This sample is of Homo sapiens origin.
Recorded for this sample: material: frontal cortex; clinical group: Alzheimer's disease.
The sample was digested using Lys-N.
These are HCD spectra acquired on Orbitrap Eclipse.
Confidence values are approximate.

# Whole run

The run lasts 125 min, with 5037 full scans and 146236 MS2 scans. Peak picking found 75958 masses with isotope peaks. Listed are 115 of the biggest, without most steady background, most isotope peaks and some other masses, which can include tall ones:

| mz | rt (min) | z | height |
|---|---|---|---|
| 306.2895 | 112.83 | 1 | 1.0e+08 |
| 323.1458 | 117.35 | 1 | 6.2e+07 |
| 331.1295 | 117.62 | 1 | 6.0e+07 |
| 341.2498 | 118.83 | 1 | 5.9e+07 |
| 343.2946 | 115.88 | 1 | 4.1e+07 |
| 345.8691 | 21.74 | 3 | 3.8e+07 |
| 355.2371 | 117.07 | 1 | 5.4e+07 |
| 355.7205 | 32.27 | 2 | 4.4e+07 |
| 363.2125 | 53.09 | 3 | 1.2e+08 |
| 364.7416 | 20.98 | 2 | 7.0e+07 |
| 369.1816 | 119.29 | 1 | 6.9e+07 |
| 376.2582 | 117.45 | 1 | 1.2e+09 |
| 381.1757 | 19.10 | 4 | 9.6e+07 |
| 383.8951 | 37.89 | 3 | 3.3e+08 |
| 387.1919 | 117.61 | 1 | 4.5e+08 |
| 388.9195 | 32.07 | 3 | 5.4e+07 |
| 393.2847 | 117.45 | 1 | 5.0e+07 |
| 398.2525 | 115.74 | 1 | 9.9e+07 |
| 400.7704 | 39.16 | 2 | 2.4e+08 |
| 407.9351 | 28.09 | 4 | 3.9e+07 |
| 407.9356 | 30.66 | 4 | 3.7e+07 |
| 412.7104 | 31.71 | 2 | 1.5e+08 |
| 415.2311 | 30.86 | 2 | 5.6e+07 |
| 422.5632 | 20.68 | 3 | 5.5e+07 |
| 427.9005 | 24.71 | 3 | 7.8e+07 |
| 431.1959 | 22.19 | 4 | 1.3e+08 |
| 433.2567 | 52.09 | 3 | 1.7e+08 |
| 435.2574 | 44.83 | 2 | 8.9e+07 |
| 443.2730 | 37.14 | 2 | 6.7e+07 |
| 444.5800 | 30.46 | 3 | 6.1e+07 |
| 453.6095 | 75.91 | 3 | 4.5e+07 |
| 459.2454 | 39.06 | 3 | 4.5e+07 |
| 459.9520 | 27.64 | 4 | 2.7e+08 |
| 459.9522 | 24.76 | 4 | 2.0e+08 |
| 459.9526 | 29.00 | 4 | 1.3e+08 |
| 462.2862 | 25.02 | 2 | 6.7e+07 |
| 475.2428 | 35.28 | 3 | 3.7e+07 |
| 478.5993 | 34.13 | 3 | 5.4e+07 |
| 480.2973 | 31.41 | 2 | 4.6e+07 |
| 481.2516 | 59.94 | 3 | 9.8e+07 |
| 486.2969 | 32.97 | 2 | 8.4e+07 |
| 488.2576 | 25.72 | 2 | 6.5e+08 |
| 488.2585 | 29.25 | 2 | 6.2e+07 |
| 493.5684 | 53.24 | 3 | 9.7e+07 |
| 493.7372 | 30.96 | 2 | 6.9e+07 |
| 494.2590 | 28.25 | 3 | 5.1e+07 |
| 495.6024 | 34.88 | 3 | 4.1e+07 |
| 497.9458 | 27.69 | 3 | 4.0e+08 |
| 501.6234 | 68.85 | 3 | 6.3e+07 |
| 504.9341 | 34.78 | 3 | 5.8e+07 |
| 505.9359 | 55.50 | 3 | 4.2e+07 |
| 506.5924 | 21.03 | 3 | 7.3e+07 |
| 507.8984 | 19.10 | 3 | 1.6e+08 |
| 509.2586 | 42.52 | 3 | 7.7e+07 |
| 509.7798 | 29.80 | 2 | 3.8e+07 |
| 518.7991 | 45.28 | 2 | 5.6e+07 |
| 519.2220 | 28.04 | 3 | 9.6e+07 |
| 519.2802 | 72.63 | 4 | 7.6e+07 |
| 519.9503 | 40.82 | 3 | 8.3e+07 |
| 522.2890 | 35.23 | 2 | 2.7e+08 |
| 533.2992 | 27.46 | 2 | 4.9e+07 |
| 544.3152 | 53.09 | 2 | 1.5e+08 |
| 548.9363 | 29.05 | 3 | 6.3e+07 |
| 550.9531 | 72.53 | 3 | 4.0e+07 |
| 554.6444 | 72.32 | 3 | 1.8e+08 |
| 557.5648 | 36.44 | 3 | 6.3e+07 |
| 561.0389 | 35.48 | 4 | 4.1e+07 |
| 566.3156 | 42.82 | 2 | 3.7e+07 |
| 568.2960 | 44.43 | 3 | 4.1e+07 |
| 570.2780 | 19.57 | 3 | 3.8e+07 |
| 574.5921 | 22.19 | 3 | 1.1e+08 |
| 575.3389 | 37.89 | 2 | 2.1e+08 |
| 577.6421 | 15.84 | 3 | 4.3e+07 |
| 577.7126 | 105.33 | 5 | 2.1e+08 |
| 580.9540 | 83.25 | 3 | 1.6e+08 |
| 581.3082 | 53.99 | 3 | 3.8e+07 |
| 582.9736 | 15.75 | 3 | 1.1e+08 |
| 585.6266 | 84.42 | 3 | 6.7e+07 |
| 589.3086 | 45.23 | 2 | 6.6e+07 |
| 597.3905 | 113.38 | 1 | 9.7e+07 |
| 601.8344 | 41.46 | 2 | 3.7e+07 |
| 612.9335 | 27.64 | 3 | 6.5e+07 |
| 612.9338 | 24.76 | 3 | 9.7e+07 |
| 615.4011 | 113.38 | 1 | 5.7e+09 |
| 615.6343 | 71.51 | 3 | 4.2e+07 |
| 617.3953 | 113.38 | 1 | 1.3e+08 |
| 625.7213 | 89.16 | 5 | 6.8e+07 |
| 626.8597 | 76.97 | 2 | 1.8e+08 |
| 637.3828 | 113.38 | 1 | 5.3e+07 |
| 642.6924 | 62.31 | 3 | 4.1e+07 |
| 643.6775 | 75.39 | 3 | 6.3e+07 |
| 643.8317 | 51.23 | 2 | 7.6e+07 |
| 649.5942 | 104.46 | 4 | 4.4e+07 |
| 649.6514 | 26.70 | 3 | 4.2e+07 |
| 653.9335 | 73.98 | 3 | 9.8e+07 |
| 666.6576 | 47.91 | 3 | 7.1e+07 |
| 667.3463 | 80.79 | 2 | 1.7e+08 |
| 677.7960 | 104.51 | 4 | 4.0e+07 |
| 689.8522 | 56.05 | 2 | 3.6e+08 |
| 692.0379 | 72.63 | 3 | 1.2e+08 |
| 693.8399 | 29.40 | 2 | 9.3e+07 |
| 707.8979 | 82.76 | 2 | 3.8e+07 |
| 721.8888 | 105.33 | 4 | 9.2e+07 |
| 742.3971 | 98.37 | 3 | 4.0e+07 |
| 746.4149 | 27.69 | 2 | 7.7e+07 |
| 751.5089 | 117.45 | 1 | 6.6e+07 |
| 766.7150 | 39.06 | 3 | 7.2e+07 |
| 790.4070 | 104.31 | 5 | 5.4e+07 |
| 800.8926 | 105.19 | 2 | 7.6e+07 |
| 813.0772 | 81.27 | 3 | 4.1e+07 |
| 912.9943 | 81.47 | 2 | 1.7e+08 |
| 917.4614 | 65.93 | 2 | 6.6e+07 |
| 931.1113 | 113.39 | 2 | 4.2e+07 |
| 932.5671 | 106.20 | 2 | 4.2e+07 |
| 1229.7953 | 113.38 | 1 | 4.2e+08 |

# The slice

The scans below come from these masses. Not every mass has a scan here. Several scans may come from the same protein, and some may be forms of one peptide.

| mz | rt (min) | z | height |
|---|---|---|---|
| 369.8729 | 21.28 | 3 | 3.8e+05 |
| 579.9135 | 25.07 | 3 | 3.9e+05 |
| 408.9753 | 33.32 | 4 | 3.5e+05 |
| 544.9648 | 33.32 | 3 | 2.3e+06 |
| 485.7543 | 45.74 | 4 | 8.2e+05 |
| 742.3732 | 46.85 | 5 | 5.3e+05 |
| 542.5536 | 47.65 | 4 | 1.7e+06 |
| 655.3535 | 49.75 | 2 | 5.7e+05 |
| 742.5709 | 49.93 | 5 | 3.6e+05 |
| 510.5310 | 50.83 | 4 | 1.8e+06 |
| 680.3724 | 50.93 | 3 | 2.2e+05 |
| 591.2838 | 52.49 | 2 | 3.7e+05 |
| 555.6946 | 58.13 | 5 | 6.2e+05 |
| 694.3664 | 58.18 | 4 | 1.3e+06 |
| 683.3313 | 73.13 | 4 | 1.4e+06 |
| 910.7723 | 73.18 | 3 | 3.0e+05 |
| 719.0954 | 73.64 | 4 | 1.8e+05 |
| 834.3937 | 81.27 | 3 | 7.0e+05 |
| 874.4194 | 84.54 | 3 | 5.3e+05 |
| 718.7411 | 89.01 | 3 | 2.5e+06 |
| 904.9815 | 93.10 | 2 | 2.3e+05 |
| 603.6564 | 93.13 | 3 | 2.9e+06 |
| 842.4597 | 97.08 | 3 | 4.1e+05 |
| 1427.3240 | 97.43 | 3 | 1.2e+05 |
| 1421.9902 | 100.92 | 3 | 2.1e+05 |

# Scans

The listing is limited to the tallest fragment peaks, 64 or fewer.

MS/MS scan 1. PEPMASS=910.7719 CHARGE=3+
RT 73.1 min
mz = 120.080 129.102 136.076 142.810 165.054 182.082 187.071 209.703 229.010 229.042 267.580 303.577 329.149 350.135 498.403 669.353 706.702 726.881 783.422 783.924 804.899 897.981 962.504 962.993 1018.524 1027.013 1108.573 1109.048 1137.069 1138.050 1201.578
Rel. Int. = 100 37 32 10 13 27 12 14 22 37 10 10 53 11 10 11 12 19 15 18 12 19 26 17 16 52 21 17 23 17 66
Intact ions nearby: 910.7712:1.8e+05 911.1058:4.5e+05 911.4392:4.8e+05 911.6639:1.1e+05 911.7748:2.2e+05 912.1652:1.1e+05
Interpreted peaks:
182.082,y1 +Y
329.149,y2 +F
726.881,b12^2
783.422,b13^2 +I
897.981,b15^2 +TQ
962.504,b16^2 +E
1027.013,b17^2 +E
1108.573,b18^2 +Y
1137.069,b19^2 +G
1201.578,b20^2 +E
1018.524,b17-17^2
187.071,int GE
350.135,int EYG
120.080,imm. F
136.076,imm. Y
783.924,b13^2 iso1
Possible identities:
- KTKPIWTRNPDDITQEEYGEFY (prob. 90%)
From: Heat shock protein HSP 90-beta (HSP90AB1, P08238)

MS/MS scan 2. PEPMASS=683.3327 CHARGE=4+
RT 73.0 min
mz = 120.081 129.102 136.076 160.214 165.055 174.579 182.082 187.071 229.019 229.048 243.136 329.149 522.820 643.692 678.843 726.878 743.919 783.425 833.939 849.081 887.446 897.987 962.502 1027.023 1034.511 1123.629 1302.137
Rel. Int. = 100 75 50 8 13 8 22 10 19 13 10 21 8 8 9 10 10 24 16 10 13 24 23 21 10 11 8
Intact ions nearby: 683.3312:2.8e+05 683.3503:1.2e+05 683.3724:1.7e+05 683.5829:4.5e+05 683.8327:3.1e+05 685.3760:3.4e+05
The same neutral mass as scan 1, at another charge and at about the same time. Shared peaks include that scan's b12^2, b13^2, b15^2, b16^2, b17^2, y1 and y2.
Interpreted peaks:
182.082,y1 +Y
329.149,y2 +F
726.878,b12^2
783.425,b13^2 +I
833.939,b14^2 +T
897.987,b15^2 +Q
962.502,b16^2 +E
1027.023,b17^2 +E
187.071,int GE
120.081,imm. F
136.076,imm. Y
Possible identities:
- KTKPIWTRNPDDITQEEYGEFY (prob. 90%)
From: Heat shock protein HSP 90-beta (HSP90AB1, P08238)

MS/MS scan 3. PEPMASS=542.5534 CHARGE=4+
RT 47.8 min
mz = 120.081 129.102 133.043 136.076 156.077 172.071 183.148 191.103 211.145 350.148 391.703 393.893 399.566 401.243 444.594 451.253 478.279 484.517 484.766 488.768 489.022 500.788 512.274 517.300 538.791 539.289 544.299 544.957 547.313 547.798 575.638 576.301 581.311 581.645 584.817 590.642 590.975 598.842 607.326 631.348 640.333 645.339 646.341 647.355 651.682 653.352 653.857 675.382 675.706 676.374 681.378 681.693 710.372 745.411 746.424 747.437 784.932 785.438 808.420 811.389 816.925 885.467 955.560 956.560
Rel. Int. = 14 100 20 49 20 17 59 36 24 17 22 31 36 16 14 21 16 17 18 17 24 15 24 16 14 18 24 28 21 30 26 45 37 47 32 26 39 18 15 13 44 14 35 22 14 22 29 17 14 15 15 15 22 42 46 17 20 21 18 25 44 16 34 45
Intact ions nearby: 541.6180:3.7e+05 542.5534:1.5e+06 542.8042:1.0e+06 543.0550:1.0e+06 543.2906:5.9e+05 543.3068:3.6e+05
Interpreted peaks:
517.300,y4
646.341,y5 +E
745.411,y6 +V
955.560,y8 +PI
478.279,y8^2
129.102,b2^2 +KK
816.925,b14-18^2
Possible identities:
- KKHLEINPDHPIVETLRQ (prob. 90%)
From: Heat shock protein HSP 90-beta (HSP90AB1, P08238)

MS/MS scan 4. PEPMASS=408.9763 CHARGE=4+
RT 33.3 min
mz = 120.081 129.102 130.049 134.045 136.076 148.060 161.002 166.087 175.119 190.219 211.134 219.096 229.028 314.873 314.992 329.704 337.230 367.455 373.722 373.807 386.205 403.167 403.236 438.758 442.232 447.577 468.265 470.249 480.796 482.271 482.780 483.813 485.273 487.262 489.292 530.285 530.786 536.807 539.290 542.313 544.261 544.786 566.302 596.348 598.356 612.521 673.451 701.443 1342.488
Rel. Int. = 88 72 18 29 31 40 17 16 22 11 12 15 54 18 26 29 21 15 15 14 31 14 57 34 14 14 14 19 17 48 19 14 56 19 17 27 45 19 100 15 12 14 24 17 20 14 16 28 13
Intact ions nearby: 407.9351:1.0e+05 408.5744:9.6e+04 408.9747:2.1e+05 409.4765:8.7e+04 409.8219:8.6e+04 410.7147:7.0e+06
Interpreted peaks:
175.119,y1 +R
329.704,y5^2
403.236,y6^2 +F
438.758,y7^2 +A
482.271,y8^2 +S
539.290,y9^2 +N
386.205,b3 +KEQ
485.273,b4 +V
542.313,y4-17
530.285,y9-18^2
530.786,y9-17^2
566.302,y10-17^2
120.081,imm. F
Possible identities:
- KEQVANSAFVERVR (prob. 99%)
From: Heat shock protein HSP 90-beta (HSP90AB1, P08238) (or a close relative)

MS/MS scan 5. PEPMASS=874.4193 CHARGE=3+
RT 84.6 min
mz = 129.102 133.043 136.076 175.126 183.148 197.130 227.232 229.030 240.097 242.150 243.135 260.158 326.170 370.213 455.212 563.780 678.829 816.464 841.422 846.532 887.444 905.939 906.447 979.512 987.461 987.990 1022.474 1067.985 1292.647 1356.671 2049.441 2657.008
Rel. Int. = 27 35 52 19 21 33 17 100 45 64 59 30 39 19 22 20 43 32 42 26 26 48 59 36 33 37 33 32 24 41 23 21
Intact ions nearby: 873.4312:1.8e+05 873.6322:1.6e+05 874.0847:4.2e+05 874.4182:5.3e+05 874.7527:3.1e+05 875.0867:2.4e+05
Interpreted peaks:
260.158,y2 +QL
816.464,b7
979.512,b8 +Y
563.780,b9^2 +M(ox)
1356.671,b11 +TE
678.829,b11^2
841.422,b14^2 +PID
905.939,b15^2 +E
987.461,b16^2 +Y
242.150,y2-18
243.135,y2-17
1292.647,b11-64
326.170,int PID
455.212,int EPID
133.043,imm. C(cam)
136.076,imm. Y
906.447,b15^2 iso1
Possible identities:
- KRGFEVVYM(ox)TEPIDEYC(cam)VQQL with an M+1 precursor (prob. 90%)
From: Heat shock protein HSP 90-beta (HSP90AB1, P08238)

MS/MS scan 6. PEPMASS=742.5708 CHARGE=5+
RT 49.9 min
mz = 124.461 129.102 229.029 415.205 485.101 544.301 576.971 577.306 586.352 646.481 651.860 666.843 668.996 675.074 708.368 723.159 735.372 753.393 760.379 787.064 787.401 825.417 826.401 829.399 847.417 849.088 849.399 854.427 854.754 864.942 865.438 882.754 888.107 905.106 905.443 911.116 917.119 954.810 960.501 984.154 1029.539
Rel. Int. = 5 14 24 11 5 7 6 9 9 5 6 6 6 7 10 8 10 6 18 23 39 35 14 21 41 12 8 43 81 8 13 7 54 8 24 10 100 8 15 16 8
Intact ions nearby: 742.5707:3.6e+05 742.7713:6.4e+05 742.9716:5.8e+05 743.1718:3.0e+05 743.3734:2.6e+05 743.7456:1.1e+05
Interpreted peaks:
586.352,y10^2
864.942,y15^2
576.971,y15^3
753.393,y20^3
787.064,y21^3 +T
825.417,y22^3 +D
854.427,y23^3 +S
888.107,y24^3 +T
917.119,y25^3 +S
954.810,y26^3 +L
544.301,b5
760.379,b7 +TN(deam)
847.417,b8 +S
960.501,b9 +L
829.399,b8-18
415.205,b8-18^2
1029.539,b10-18
577.306,y15^3 iso1
787.401,y21^3 iso1
854.754,y23^3 iso1
865.438,y15^2 iso1
Possible identities:
- KSQSLTN(deam)SLSTSDTSQRGTPSEDEAKAETIRNLR (prob. 70%)
- KSQ(deam)SLTNSLSTSDTSQRGTPSEDEAKAETIRNLR (prob. 10%)
The fragments leave the site open.
From: Synapsin-3 (SYN3, O14994)

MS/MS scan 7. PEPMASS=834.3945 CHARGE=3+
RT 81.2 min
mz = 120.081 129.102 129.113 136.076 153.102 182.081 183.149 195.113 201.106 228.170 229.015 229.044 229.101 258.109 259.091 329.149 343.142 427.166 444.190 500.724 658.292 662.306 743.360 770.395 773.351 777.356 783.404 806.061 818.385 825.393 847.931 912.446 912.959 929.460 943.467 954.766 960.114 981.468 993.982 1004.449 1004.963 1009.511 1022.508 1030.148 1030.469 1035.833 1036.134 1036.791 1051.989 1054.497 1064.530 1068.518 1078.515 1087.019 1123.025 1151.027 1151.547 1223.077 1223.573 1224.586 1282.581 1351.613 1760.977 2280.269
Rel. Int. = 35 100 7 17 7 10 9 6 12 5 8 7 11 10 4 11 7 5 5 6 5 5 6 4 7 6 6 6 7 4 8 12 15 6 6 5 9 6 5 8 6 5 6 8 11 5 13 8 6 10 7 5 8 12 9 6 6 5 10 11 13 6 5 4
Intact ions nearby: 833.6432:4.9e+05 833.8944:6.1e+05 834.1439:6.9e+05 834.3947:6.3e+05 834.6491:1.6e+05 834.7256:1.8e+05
Against scan 1, this peptide measures about 229.13 Da lighter. Recurring here: that scan's y1 and y2. Moved by the same mass, divided by the ion's charge: scan 1's b15^2 to 783.404 (b13^2 here), b16^2 to 847.931 (b14^2 here), b17^2 to 912.446 (b15^2 here), b19^2 to 1022.508 (b17^2 here), b20^2 to 1087.019 (b18^2 here).
Interpreted peaks:
182.081,y1 +Y
329.149,y2 +F
783.404,b13^2
847.931,b14^2 +E
912.446,b15^2 +E
993.982,b16^2 +Y
1022.508,b17^2 +G
1087.019,b18^2 +E
1078.515,b18-17^2
1151.547,b19-18^2
120.081,imm. F
129.113,imm. R
136.076,imm. Y
Possible identities:
- KPIWTRNPDDITQEEYGEFY (prob. 90%)
From: Heat shock protein HSP 90-beta (HSP90AB1, P08238)

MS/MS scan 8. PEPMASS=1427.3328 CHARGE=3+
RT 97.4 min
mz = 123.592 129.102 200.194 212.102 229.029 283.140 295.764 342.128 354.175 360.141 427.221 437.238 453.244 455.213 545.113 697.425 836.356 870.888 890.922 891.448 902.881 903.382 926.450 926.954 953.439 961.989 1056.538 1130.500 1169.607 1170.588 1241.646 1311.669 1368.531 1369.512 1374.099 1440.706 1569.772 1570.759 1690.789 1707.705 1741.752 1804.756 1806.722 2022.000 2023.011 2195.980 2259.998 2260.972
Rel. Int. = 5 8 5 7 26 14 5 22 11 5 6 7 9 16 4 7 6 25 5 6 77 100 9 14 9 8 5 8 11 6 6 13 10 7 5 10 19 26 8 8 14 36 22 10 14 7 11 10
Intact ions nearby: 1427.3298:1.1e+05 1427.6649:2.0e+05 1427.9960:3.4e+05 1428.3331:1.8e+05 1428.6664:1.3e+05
Interpreted peaks:
1368.531,y12
1707.705,y15 +PLE
1804.756,y16 +P
902.881,y16^2
697.425,b7
1169.607,b11
1311.669,b13 +AA
1440.706,b14 +E
1569.772,b15 +E
890.922,b17^2 +PN
926.450,b18^2 +A
961.989,b19^2 +A
2022.000,b20 +V
870.888,y16-64^2
953.439,b19-17^2
283.140,int PNA
342.128,int PDE
354.175,int PNAA
437.238,int EIPP
453.244,int PNAAV
455.213,int PDEI
903.382,y16^2 iso1
926.954,b18^2 iso1
2023.011,b20 iso1
Possible identities:
- KLGLGIDEDEVAAEEPNAAVPDEIPPLEGDEDASRM(ox)EEVD (prob. 90%)
From: Heat shock protein HSP 90-beta (HSP90AB1, P08238)

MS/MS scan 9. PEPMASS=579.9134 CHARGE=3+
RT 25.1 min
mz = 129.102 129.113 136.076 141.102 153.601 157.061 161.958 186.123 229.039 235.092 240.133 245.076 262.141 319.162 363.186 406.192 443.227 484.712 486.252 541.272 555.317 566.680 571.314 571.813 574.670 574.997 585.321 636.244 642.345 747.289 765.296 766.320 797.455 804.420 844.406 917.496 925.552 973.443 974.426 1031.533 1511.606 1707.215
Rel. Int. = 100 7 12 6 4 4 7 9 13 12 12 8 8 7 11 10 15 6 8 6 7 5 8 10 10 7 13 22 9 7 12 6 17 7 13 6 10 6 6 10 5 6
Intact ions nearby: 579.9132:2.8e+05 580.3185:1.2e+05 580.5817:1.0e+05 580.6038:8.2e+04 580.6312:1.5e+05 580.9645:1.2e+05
Interpreted peaks:
262.141,y2 +KD
319.162,y3 +G
406.192,y4 +S
636.244,y6 +DD
765.296,y7 +E
486.252,b4
585.321,b5 +V
642.345,b6 +G
844.406,b8 +SD
973.443,b9 +E
747.289,y7-18
Possible identities:
- KIEDVGSDEEDDSGKD (prob. 99%)
From: Heat shock protein HSP 90-beta (HSP90AB1, P08238) (or a close relative)

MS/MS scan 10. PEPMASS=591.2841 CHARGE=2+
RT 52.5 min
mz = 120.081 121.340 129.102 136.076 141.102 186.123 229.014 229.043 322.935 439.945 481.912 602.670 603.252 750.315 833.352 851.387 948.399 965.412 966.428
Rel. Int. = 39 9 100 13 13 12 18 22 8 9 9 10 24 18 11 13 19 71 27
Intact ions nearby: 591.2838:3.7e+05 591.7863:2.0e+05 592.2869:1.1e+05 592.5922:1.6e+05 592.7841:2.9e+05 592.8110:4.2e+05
Interpreted peaks:
603.252,b6
750.315,b7 +F
851.387,b8 +T
965.412,b9 +N
833.352,b8-18
948.399,b9-17
120.081,imm. F
Possible identities:
- KAAGC(cam)DFTNVV (prob. 90%)
From: 2-iminobutanoate/2-iminopropanoate deaminase (RIDA, P52758)

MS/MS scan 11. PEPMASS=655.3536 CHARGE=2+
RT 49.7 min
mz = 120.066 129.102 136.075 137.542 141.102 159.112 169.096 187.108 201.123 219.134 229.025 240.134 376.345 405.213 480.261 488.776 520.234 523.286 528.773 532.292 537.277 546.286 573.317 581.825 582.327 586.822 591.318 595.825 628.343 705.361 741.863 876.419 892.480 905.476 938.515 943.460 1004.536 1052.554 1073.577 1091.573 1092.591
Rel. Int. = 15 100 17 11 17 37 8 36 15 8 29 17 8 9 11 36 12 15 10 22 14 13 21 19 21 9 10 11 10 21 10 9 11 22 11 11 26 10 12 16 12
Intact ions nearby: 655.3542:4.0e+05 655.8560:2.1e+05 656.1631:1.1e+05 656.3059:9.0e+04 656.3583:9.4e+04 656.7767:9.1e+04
Interpreted peaks:
120.066,y1 +T
219.134,y2 +V
1052.554,y10
591.318,y11^2 +E
405.213,b3 +KEF
520.234,b4 +D
705.361,b6 +GK
905.476,b8 +SL
1004.536,b9 +V
1091.573,b10 +S
546.286,b10^2
595.825,b11^2 +V
201.123,y2-18
240.134,b2-18
1073.577,b10-18
537.277,b10-18^2
586.822,b11-18^2
Possible identities:
- KEFDGKSLVSVT (prob. 99%)
From: Heat shock protein HSP 90-beta (HSP90AB1, P08238) (or a close relative)

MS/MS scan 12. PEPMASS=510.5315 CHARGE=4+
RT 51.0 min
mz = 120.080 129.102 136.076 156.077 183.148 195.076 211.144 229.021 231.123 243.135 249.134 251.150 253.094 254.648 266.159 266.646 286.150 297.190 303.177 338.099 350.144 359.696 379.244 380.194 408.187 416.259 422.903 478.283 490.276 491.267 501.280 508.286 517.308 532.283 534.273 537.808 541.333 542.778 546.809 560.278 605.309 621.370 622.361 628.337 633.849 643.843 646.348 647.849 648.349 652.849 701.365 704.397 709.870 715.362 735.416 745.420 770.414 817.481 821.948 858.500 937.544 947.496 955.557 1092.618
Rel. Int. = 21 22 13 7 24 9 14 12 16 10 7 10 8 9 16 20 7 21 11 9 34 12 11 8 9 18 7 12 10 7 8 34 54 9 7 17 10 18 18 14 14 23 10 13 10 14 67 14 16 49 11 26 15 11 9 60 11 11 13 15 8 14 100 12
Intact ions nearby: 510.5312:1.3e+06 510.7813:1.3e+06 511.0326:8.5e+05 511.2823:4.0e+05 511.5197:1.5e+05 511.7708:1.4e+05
Compared with scan 3, the neutral mass is about 128.09 Da lighter. The peaks in common include scan 3's y4, y5, y6, y8 and y8^2.
Interpreted peaks:
303.177,y2 +RQ
416.259,y3 +L
517.308,y4 +T
646.348,y5 +E
745.420,y6 +V
858.500,y7 +I
955.557,y8 +P
478.283,y8^2
1092.618,y9 +H
546.809,y9^2
652.849,y11^2 +PD
709.870,y12^2 +N
266.159,b2 +KH
379.244,b3 +L
508.286,b4 +E
254.648,b4^2
621.370,b5 +I
735.416,b6 +N
947.496,b8 +PD
542.778,b9^2 +H
647.849,b11^2 +PI
286.150,y2-17
628.337,y5-18
937.544,y8-18
537.808,y9-18^2
643.843,y11-18^2
701.365,y12-17^2
249.134,b2-17
490.276,b4-18
491.267,b4-17
359.696,b6-17^2
534.273,b9-17^2
183.148,int PI-28
211.144,int PI
243.135,int LE
251.150,int HL
253.094,int DH
350.144,int PDH
380.194,int HLE
560.278,int PDHPI
648.349,b11^2 iso1
Possible identities:
- KHLEINPDHPIVETLRQ (prob. 99%)
From: Heat shock protein HSP 90-beta (HSP90AB1, P08238)

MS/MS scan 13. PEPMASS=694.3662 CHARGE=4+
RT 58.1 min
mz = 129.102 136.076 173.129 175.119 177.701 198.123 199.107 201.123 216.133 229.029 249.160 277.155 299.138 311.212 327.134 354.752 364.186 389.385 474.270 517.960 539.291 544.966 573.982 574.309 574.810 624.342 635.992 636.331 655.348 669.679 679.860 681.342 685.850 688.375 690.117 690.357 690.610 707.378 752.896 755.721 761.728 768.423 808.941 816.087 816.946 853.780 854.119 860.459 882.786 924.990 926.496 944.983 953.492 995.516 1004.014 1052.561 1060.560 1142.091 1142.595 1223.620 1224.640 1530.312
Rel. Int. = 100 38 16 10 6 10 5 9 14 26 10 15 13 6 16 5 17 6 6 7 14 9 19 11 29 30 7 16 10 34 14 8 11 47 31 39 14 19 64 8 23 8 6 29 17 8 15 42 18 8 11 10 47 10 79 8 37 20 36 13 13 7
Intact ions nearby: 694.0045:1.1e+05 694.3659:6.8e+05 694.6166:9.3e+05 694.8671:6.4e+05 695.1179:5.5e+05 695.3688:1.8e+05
Interpreted peaks:
175.119,y1 +R
539.291,y9^2
574.810,y10^2 +A
624.342,y11^2 +V
688.375,y12^2 +Q
752.896,y13^2 +E
816.946,y14^2 +K
544.966,y14^3
860.459,y15^2 +S
573.982,y15^3
924.990,y16^2 +E
953.492,y17^2 +G
635.992,y17^3
1004.014,y18^2 +T
669.679,y18^3
1060.560,y19^2 +I
707.378,y19^3
1142.091,y20^2 +Y
761.728,y20^3
1223.620,y21^2 +Y
816.087,y21^3
853.780,y22^3 +I
882.786,y23^3 +S
216.133,b2 +KS
655.348,b5 +IYY
768.423,b6 +I
926.496,b8 +TG
679.860,y12-17^2
944.983,y17-17^2
995.516,y18-17^2
198.123,b2-18
199.107,b2-17
311.212,b3-18
474.270,b4-18
690.117,precursor-17^4
173.129,int SI-28
201.123,int SI
249.160,int IY-28
277.155,int IY
299.138,int YY-28
327.134,int YY
364.186,int SIY
136.076,imm. Y
636.331,y17^3 iso1
854.119,y22^3 iso1
1142.595,y20^2 iso1
Possible identities:
- KSIYYITGESKEQVANSAFVERVR (prob. 99%)
From: Heat shock protein HSP 90-beta (HSP90AB1, P08238)

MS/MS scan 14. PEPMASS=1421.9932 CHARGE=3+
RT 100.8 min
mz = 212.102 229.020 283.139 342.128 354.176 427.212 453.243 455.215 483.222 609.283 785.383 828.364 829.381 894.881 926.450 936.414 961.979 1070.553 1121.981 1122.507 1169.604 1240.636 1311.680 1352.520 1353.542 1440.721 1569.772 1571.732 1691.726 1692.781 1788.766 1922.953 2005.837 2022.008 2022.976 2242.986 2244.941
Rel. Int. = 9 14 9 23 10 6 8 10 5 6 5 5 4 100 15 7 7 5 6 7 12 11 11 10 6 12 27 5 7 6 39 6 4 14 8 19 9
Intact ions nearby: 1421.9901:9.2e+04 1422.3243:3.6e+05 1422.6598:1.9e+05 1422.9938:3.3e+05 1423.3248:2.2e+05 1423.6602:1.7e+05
Compared with scan 8, the neutral mass is about 16.02 Da lighter. Recurring here: scan 8's b11, b13, b14, b15, b18^2, b19^2 and b20. Moved by the same mass, divided by the ion's charge: scan 8's y12 to 1352.520, y16 to 1788.766, y16^2 to 894.881.
Interpreted peaks:
936.414,y8
1352.520,y12
1691.726,y15 +PLE
1788.766,y16 +P
894.881,y16^2
2242.986,y20
1121.981,y20^2
1070.553,b10
1169.604,b11 +V
1240.636,b12 +A
1311.680,b13 +A
1440.721,b14 +E
1569.772,b15 +E
785.383,b15^2
926.450,b18^2 +PNA
1922.953,b19 +A
961.979,b19^2
2022.008,b20 +V
212.102,int PN
283.139,int PNA
342.128,int PDE
354.176,int PNAA
453.243,int PNAAV
455.215,int PDEI
Possible identities:
- KLGLGIDEDEVAAEEPNAAVPDEIPPLEGDEDASRMEEVD (prob. 90%)
From: Heat shock protein HSP 90-beta (HSP90AB1, P08238)

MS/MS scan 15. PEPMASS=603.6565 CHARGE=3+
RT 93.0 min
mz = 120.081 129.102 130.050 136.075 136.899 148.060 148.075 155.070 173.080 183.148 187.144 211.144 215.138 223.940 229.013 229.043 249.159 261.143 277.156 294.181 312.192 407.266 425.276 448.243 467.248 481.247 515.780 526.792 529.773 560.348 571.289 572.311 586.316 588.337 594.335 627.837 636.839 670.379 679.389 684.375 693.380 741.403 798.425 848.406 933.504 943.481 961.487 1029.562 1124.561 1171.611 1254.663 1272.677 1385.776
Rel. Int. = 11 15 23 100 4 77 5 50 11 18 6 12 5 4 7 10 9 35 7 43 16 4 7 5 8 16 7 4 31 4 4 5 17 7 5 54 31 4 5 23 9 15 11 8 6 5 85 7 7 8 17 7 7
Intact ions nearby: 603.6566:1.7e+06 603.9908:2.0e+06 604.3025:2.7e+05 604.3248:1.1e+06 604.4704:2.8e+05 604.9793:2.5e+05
Interpreted peaks:
148.060,y1 +E
261.143,y2 +L
481.247,b4
741.403,b6 +FI
798.425,b7 +G
961.487,b8 +Y
529.773,b9^2 +P
586.316,b10^2 +I
1272.677,b11 +T
636.839,b11^2
693.380,b12^2 +L
130.050,y1-18
943.481,b8-18
1254.663,b11-18
627.837,b11-18^2
684.375,b12-18^2
183.148,int PI-28
187.144,int IT-28
211.144,int PI
215.138,int IT
249.159,int LY-28
277.156,int LY
294.181,int PIT-18
312.192,int PIT
425.276,int PITL
588.337,int PITLY
120.081,imm. F
136.075,imm. Y
Possible identities:
- KHSQFIGYPITLYLE (prob. 50%)
- KHSQFLGYPITLYLE (prob. 50%)
Leucine and isoleucine cannot be told apart here.
From: Heat shock protein HSP 90-beta (HSP90AB1, P08238) (or a close relative)

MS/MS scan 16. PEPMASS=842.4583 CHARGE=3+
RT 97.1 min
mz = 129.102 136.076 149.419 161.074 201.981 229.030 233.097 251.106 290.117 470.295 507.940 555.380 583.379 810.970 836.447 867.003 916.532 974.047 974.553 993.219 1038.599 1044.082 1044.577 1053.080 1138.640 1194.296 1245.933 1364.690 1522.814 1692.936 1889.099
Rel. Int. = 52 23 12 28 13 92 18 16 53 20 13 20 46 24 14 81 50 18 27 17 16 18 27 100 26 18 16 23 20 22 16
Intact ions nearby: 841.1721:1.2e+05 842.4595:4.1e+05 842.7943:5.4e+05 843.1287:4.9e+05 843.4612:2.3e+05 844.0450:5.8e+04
Interpreted peaks:
251.106,y2 +MT
470.295,b4
583.379,b5 +I
867.003,b15^2
916.532,b16^2 +V
974.047,b17^2 +D
1053.080,b19^2 +TG
233.097,y2-18
290.117,y3-18
1044.082,b19-18^2
836.447,precursor-18^3
974.553,b17^2 iso1
1044.577,b19-18^2 iso1
Possible identities:
- KIDIIPNPQERTLTLVDTGIGMT (prob. 90%)
From: Heat shock protein HSP 90-beta (HSP90AB1, P08238)

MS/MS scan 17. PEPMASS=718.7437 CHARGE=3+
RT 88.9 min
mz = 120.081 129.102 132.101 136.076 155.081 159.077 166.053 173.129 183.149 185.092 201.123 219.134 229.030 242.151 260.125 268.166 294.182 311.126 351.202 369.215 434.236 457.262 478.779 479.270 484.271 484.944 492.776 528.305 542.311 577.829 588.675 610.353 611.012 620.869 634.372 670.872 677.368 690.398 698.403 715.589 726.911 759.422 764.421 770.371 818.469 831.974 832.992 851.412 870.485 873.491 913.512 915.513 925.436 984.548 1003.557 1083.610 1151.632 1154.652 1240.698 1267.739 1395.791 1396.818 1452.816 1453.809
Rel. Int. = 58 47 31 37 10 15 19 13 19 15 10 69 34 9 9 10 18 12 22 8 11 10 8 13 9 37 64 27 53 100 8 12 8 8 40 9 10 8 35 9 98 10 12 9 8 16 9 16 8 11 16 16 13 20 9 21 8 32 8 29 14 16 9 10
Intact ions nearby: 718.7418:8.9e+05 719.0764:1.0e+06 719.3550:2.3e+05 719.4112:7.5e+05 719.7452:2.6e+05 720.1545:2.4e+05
Interpreted peaks:
132.101,y1 +L
219.134,y2 +S
759.422,y8
913.512,b8
457.262,b8^2
984.548,b9 +A
492.776,b9^2
1083.610,b10 +V
542.311,b10^2
1154.652,b11 +A
577.829,b11^2
1267.739,b12 +I
634.372,b12^2
1395.791,b13 +Q
698.403,b13^2
1452.816,b14 +G
726.911,b14^2
831.974,b16^2 +PL
201.123,y2-18
873.491,b17-18^2
1003.557,b20-17^2
155.081,int GP
159.077,int AS
242.151,int IQ
260.125,int TAS
268.166,int GPL
369.215,int GPLT
1453.809,b14 iso1
Possible identities:
- KGSRIEIEAVAIQGPLTTASL (prob. 99%)
From: 2-iminobutanoate/2-iminopropanoate deaminase (RIDA, P52758)

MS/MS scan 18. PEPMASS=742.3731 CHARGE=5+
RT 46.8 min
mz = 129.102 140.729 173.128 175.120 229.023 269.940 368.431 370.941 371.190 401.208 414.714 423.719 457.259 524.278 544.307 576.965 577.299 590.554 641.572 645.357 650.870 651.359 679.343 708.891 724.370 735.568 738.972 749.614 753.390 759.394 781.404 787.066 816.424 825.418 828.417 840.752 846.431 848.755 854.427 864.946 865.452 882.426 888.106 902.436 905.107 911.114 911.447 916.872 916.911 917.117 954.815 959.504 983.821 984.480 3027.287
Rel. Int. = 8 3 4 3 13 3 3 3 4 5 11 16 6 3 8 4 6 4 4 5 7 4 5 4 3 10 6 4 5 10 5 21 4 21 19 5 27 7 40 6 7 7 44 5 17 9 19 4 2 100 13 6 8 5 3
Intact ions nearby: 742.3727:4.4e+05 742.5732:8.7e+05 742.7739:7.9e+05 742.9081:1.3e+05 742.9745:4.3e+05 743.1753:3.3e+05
Interpreted peaks:
175.120,y1 +R
650.870,y11^2
816.424,y14^2 +SED
864.946,y15^2 +P
576.965,y15^3
724.370,y19^3
753.390,y20^3 +S
787.066,y21^3 +T
825.418,y22^3 +D
854.427,y23^3 +S
888.106,y24^3 +T
917.117,y25^3 +S
954.815,y26^3 +L
983.821,y27^3 +S
544.307,b5
645.357,b6 +T
759.394,b7 +N
846.431,b8 +S
423.719,b8^2
959.504,b9 +L
911.447,b17^2
828.417,b8-18
414.714,b8-18^2
902.436,b17-18^2
738.972,precursor-17^5
577.299,y15^3 iso1
865.452,y15^2 iso1
Possible identities:
- KSQSLTNSLSTSDTSQRGTPSEDEAKAETIRNLR (prob. 90%)
From: Synapsin-3 (SYN3, O14994)

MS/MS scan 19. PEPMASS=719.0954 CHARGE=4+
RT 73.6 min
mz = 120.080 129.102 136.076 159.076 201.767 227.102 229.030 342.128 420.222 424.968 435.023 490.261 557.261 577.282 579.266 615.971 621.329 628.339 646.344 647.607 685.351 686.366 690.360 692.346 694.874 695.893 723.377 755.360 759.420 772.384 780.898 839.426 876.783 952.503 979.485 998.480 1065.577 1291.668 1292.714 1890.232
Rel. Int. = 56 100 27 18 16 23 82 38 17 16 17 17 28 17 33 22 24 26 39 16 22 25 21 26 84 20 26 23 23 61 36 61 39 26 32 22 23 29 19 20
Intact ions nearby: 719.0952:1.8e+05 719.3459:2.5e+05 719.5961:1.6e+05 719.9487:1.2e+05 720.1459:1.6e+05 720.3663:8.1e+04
Interpreted peaks:
579.266,y6
692.346,y7 +I
839.426,y8 +F
952.503,y9 +L
1065.577,y10 +L
1291.668,y12 +PE
646.344,y12^2
694.874,y13^2 +P
723.377,y14^2 +G
780.898,y15^2 +D
685.351,b6
772.384,b7 +S
998.480,b9 +PE
557.261,b10^2 +D
755.360,b7-17
227.102,int PE
342.128,int PED
120.080,imm. F
Possible identities:
- KIGEEQSPEDAEDGPPELLFIHGGHTA (prob. 99%)
From: Histone-binding protein RBBP4 (RBBP4, Q09028)

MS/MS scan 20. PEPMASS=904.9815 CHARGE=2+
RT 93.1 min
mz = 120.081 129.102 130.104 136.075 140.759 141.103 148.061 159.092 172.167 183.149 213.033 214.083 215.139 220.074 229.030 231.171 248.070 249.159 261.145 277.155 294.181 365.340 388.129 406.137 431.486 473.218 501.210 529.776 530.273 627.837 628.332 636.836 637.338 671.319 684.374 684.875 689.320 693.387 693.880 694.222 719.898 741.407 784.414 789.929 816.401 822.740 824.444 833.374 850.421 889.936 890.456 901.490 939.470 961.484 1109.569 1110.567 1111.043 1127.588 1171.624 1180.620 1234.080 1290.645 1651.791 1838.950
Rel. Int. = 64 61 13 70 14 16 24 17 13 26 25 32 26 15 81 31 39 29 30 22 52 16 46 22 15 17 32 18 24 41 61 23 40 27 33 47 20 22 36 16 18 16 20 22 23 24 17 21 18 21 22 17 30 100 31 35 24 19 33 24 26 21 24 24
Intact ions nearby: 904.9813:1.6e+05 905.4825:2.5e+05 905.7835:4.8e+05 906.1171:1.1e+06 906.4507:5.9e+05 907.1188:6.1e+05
Interpreted peaks:
148.061,y1 +E
261.145,y2 +L
628.332,b5
741.407,b6 +I
961.484,b8 +GY
529.776,b9^2 +P
1171.624,b10 +I
636.836,b11^2 +T
693.387,b12^2 +L
627.837,b11-18^2
684.374,b12-18^2
684.875,b12-17^2
120.081,imm. F
136.075,imm. Y
Possible identities:
- KHSQFIGYPITLYLE (prob. 50%)
- KHSQFLGYPITLYLE (prob. 50%)
Leucine and isoleucine cannot be told apart here.
From: Heat shock protein HSP 90-beta (HSP90AB1, P08238) (or a close relative)

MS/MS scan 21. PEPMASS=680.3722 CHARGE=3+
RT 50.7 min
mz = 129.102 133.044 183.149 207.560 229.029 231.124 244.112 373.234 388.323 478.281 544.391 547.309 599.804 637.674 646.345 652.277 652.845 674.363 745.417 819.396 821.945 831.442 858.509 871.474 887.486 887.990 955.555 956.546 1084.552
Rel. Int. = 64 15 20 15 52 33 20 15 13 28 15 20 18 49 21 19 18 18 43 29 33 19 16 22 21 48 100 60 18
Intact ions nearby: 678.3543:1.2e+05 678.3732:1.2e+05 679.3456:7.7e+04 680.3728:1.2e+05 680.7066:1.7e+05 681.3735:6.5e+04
Same neutral mass as scan 12, in a different charge state and at about the same time. Recurring here: scan 12's y5, y6, y7, y8, y8^2 and y11^2.
Interpreted peaks:
646.345,y5
745.417,y6 +V
858.509,y7 +I
955.555,y8 +P
478.281,y8^2
652.845,y11^2 +PDH
887.486,y15^2
637.674,y16^3 +H
1084.552,b9
821.945,y14-18^2
674.363,precursor-18^3
Possible identities:
- KHLEINPDHPIVETLRQ (prob. 90%)
From: Heat shock protein HSP 90-beta (HSP90AB1, P08238)

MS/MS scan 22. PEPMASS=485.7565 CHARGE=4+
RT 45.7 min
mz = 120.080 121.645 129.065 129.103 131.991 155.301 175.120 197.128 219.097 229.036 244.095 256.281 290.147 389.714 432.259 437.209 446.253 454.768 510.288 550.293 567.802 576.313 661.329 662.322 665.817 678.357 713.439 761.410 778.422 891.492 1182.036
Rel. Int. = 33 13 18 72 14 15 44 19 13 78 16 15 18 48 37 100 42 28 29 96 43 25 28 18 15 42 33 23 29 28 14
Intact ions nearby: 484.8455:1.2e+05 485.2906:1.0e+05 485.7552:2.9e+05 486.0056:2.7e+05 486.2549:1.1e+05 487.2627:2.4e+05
Interpreted peaks:
175.120,y1 +R
290.147,y2 +D
437.209,y3 +F
550.293,y4 +L
678.357,y5 +Q
778.422,b7
389.714,b7^2
891.492,b8 +I
446.253,b8^2
510.288,b9^2 +Q
567.802,b10^2 +D
661.329,y5-17
244.095,int QD
120.080,imm. F
Possible identities:
- KAFRSSTIQDQQLFDR (prob. 99%)
From: Actin-binding protein WASF1 (WASF1, Q92558)

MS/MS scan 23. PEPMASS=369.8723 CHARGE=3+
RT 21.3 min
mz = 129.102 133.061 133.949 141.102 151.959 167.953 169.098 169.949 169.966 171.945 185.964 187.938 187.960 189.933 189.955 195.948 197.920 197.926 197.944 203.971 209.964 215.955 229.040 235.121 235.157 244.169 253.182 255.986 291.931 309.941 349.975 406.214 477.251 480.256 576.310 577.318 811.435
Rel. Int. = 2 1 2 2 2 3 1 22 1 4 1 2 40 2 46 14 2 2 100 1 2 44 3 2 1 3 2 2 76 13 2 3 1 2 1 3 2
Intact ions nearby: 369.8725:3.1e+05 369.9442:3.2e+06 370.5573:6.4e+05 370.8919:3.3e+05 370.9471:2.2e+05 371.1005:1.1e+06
Interpreted peaks:
133.061,y1 +N
480.256,y4 +PHL
811.435,y7 +PPH
406.214,y7^2
Possible identities:
- KPAPPHPHLN (prob. 85%)
From: Synapsin-3 (SYN3, O14994)

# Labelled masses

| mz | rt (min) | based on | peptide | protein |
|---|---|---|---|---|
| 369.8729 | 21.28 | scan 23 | KPAPPHPHLN | SYN3 |
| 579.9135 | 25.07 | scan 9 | KIEDVGSDEEDDSGKD | HSP90AB1 (or a close relative) |
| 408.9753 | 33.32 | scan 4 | KEQVANSAFVERVR | HSP90AB1 (or a close relative) |
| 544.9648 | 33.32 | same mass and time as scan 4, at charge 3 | KEQVANSAFVERVR | HSP90AB1 (or a close relative) |
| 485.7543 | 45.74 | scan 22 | KAFRSSTIQDQQLFDR | WASF1 |
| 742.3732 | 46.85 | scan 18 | KSQSLTNSLSTSDTSQRGTPSEDEAKAETIRNLR | SYN3 |
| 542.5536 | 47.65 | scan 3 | KKHLEINPDHPIVETLRQ | HSP90AB1 |
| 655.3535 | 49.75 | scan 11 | KEFDGKSLVSVT | HSP90AB1 (or a close relative) |
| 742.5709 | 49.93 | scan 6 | KSQSLTN(deam)SLSTSDTSQRGTPSEDEAKAETIRNLR (site uncertain) | SYN3 |
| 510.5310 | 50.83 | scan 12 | KHLEINPDHPIVETLRQ | HSP90AB1 |
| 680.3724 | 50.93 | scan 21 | KHLEINPDHPIVETLRQ | HSP90AB1 |
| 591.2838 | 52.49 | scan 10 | KAAGC(cam)DFTNVV | RIDA |
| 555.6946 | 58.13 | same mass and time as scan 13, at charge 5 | KSIYYITGESKEQVANSAFVERVR | HSP90AB1 |
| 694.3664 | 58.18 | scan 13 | KSIYYITGESKEQVANSAFVERVR | HSP90AB1 |
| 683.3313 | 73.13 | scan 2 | KTKPIWTRNPDDITQEEYGEFY | HSP90AB1 |
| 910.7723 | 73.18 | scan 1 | KTKPIWTRNPDDITQEEYGEFY | HSP90AB1 |
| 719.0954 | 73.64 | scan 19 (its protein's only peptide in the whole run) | KIGEEQSPEDAEDGPPELLFIHGGHTA | RBBP4 (rests on one peptide) |
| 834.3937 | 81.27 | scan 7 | KPIWTRNPDDITQEEYGEFY | HSP90AB1 |
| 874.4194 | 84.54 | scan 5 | KRGFEVVYM(ox)TEPIDEYC(cam)VQQL with an M+1 precursor | HSP90AB1 |
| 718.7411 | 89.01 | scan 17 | KGSRIEIEAVAIQGPLTTASL | RIDA |
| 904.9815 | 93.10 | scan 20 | KHSQFIGYPITLYLE (I or L uncertain) | HSP90AB1 (or a close relative) |
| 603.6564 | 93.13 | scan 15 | KHSQFIGYPITLYLE (I or L uncertain) | HSP90AB1 (or a close relative) |
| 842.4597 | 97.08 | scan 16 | KIDIIPNPQERTLTLVDTGIGMT | HSP90AB1 |
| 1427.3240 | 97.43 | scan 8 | KLGLGIDEDEVAAEEPNAAVPDEIPPLEGDEDASRM(ox)EEVD | HSP90AB1 |
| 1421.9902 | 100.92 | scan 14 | KLGLGIDEDEVAAEEPNAAVPDEIPPLEGDEDASRMEEVD | HSP90AB1 |

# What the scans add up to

- Scans 1, 2, 3, 4, 5, 7, 8, 9, 11, 12, 13, 14, 15, 16, 20 and 21: 12 peptides of Heat shock protein HSP 90-beta (HSP90AB1, P08238). These scans cover residues 72-94, 204-218, 249-264, 284-305, 481-537, 623-640 and 685-724 of its 724 residues. 4 of the peptides could also come from a close relative.
- Scans 6, 18 and 23: 2 peptides of Synapsin-3 (SYN3, O14994). These scans cover residues 528-571 of its 580 residues.
- Scans 10 and 17: 2 peptides of 2-iminobutanoate/2-iminopropanoate deaminase (RIDA, P52758). These scans cover residues 67-77 and 117-137 of its 137 residues.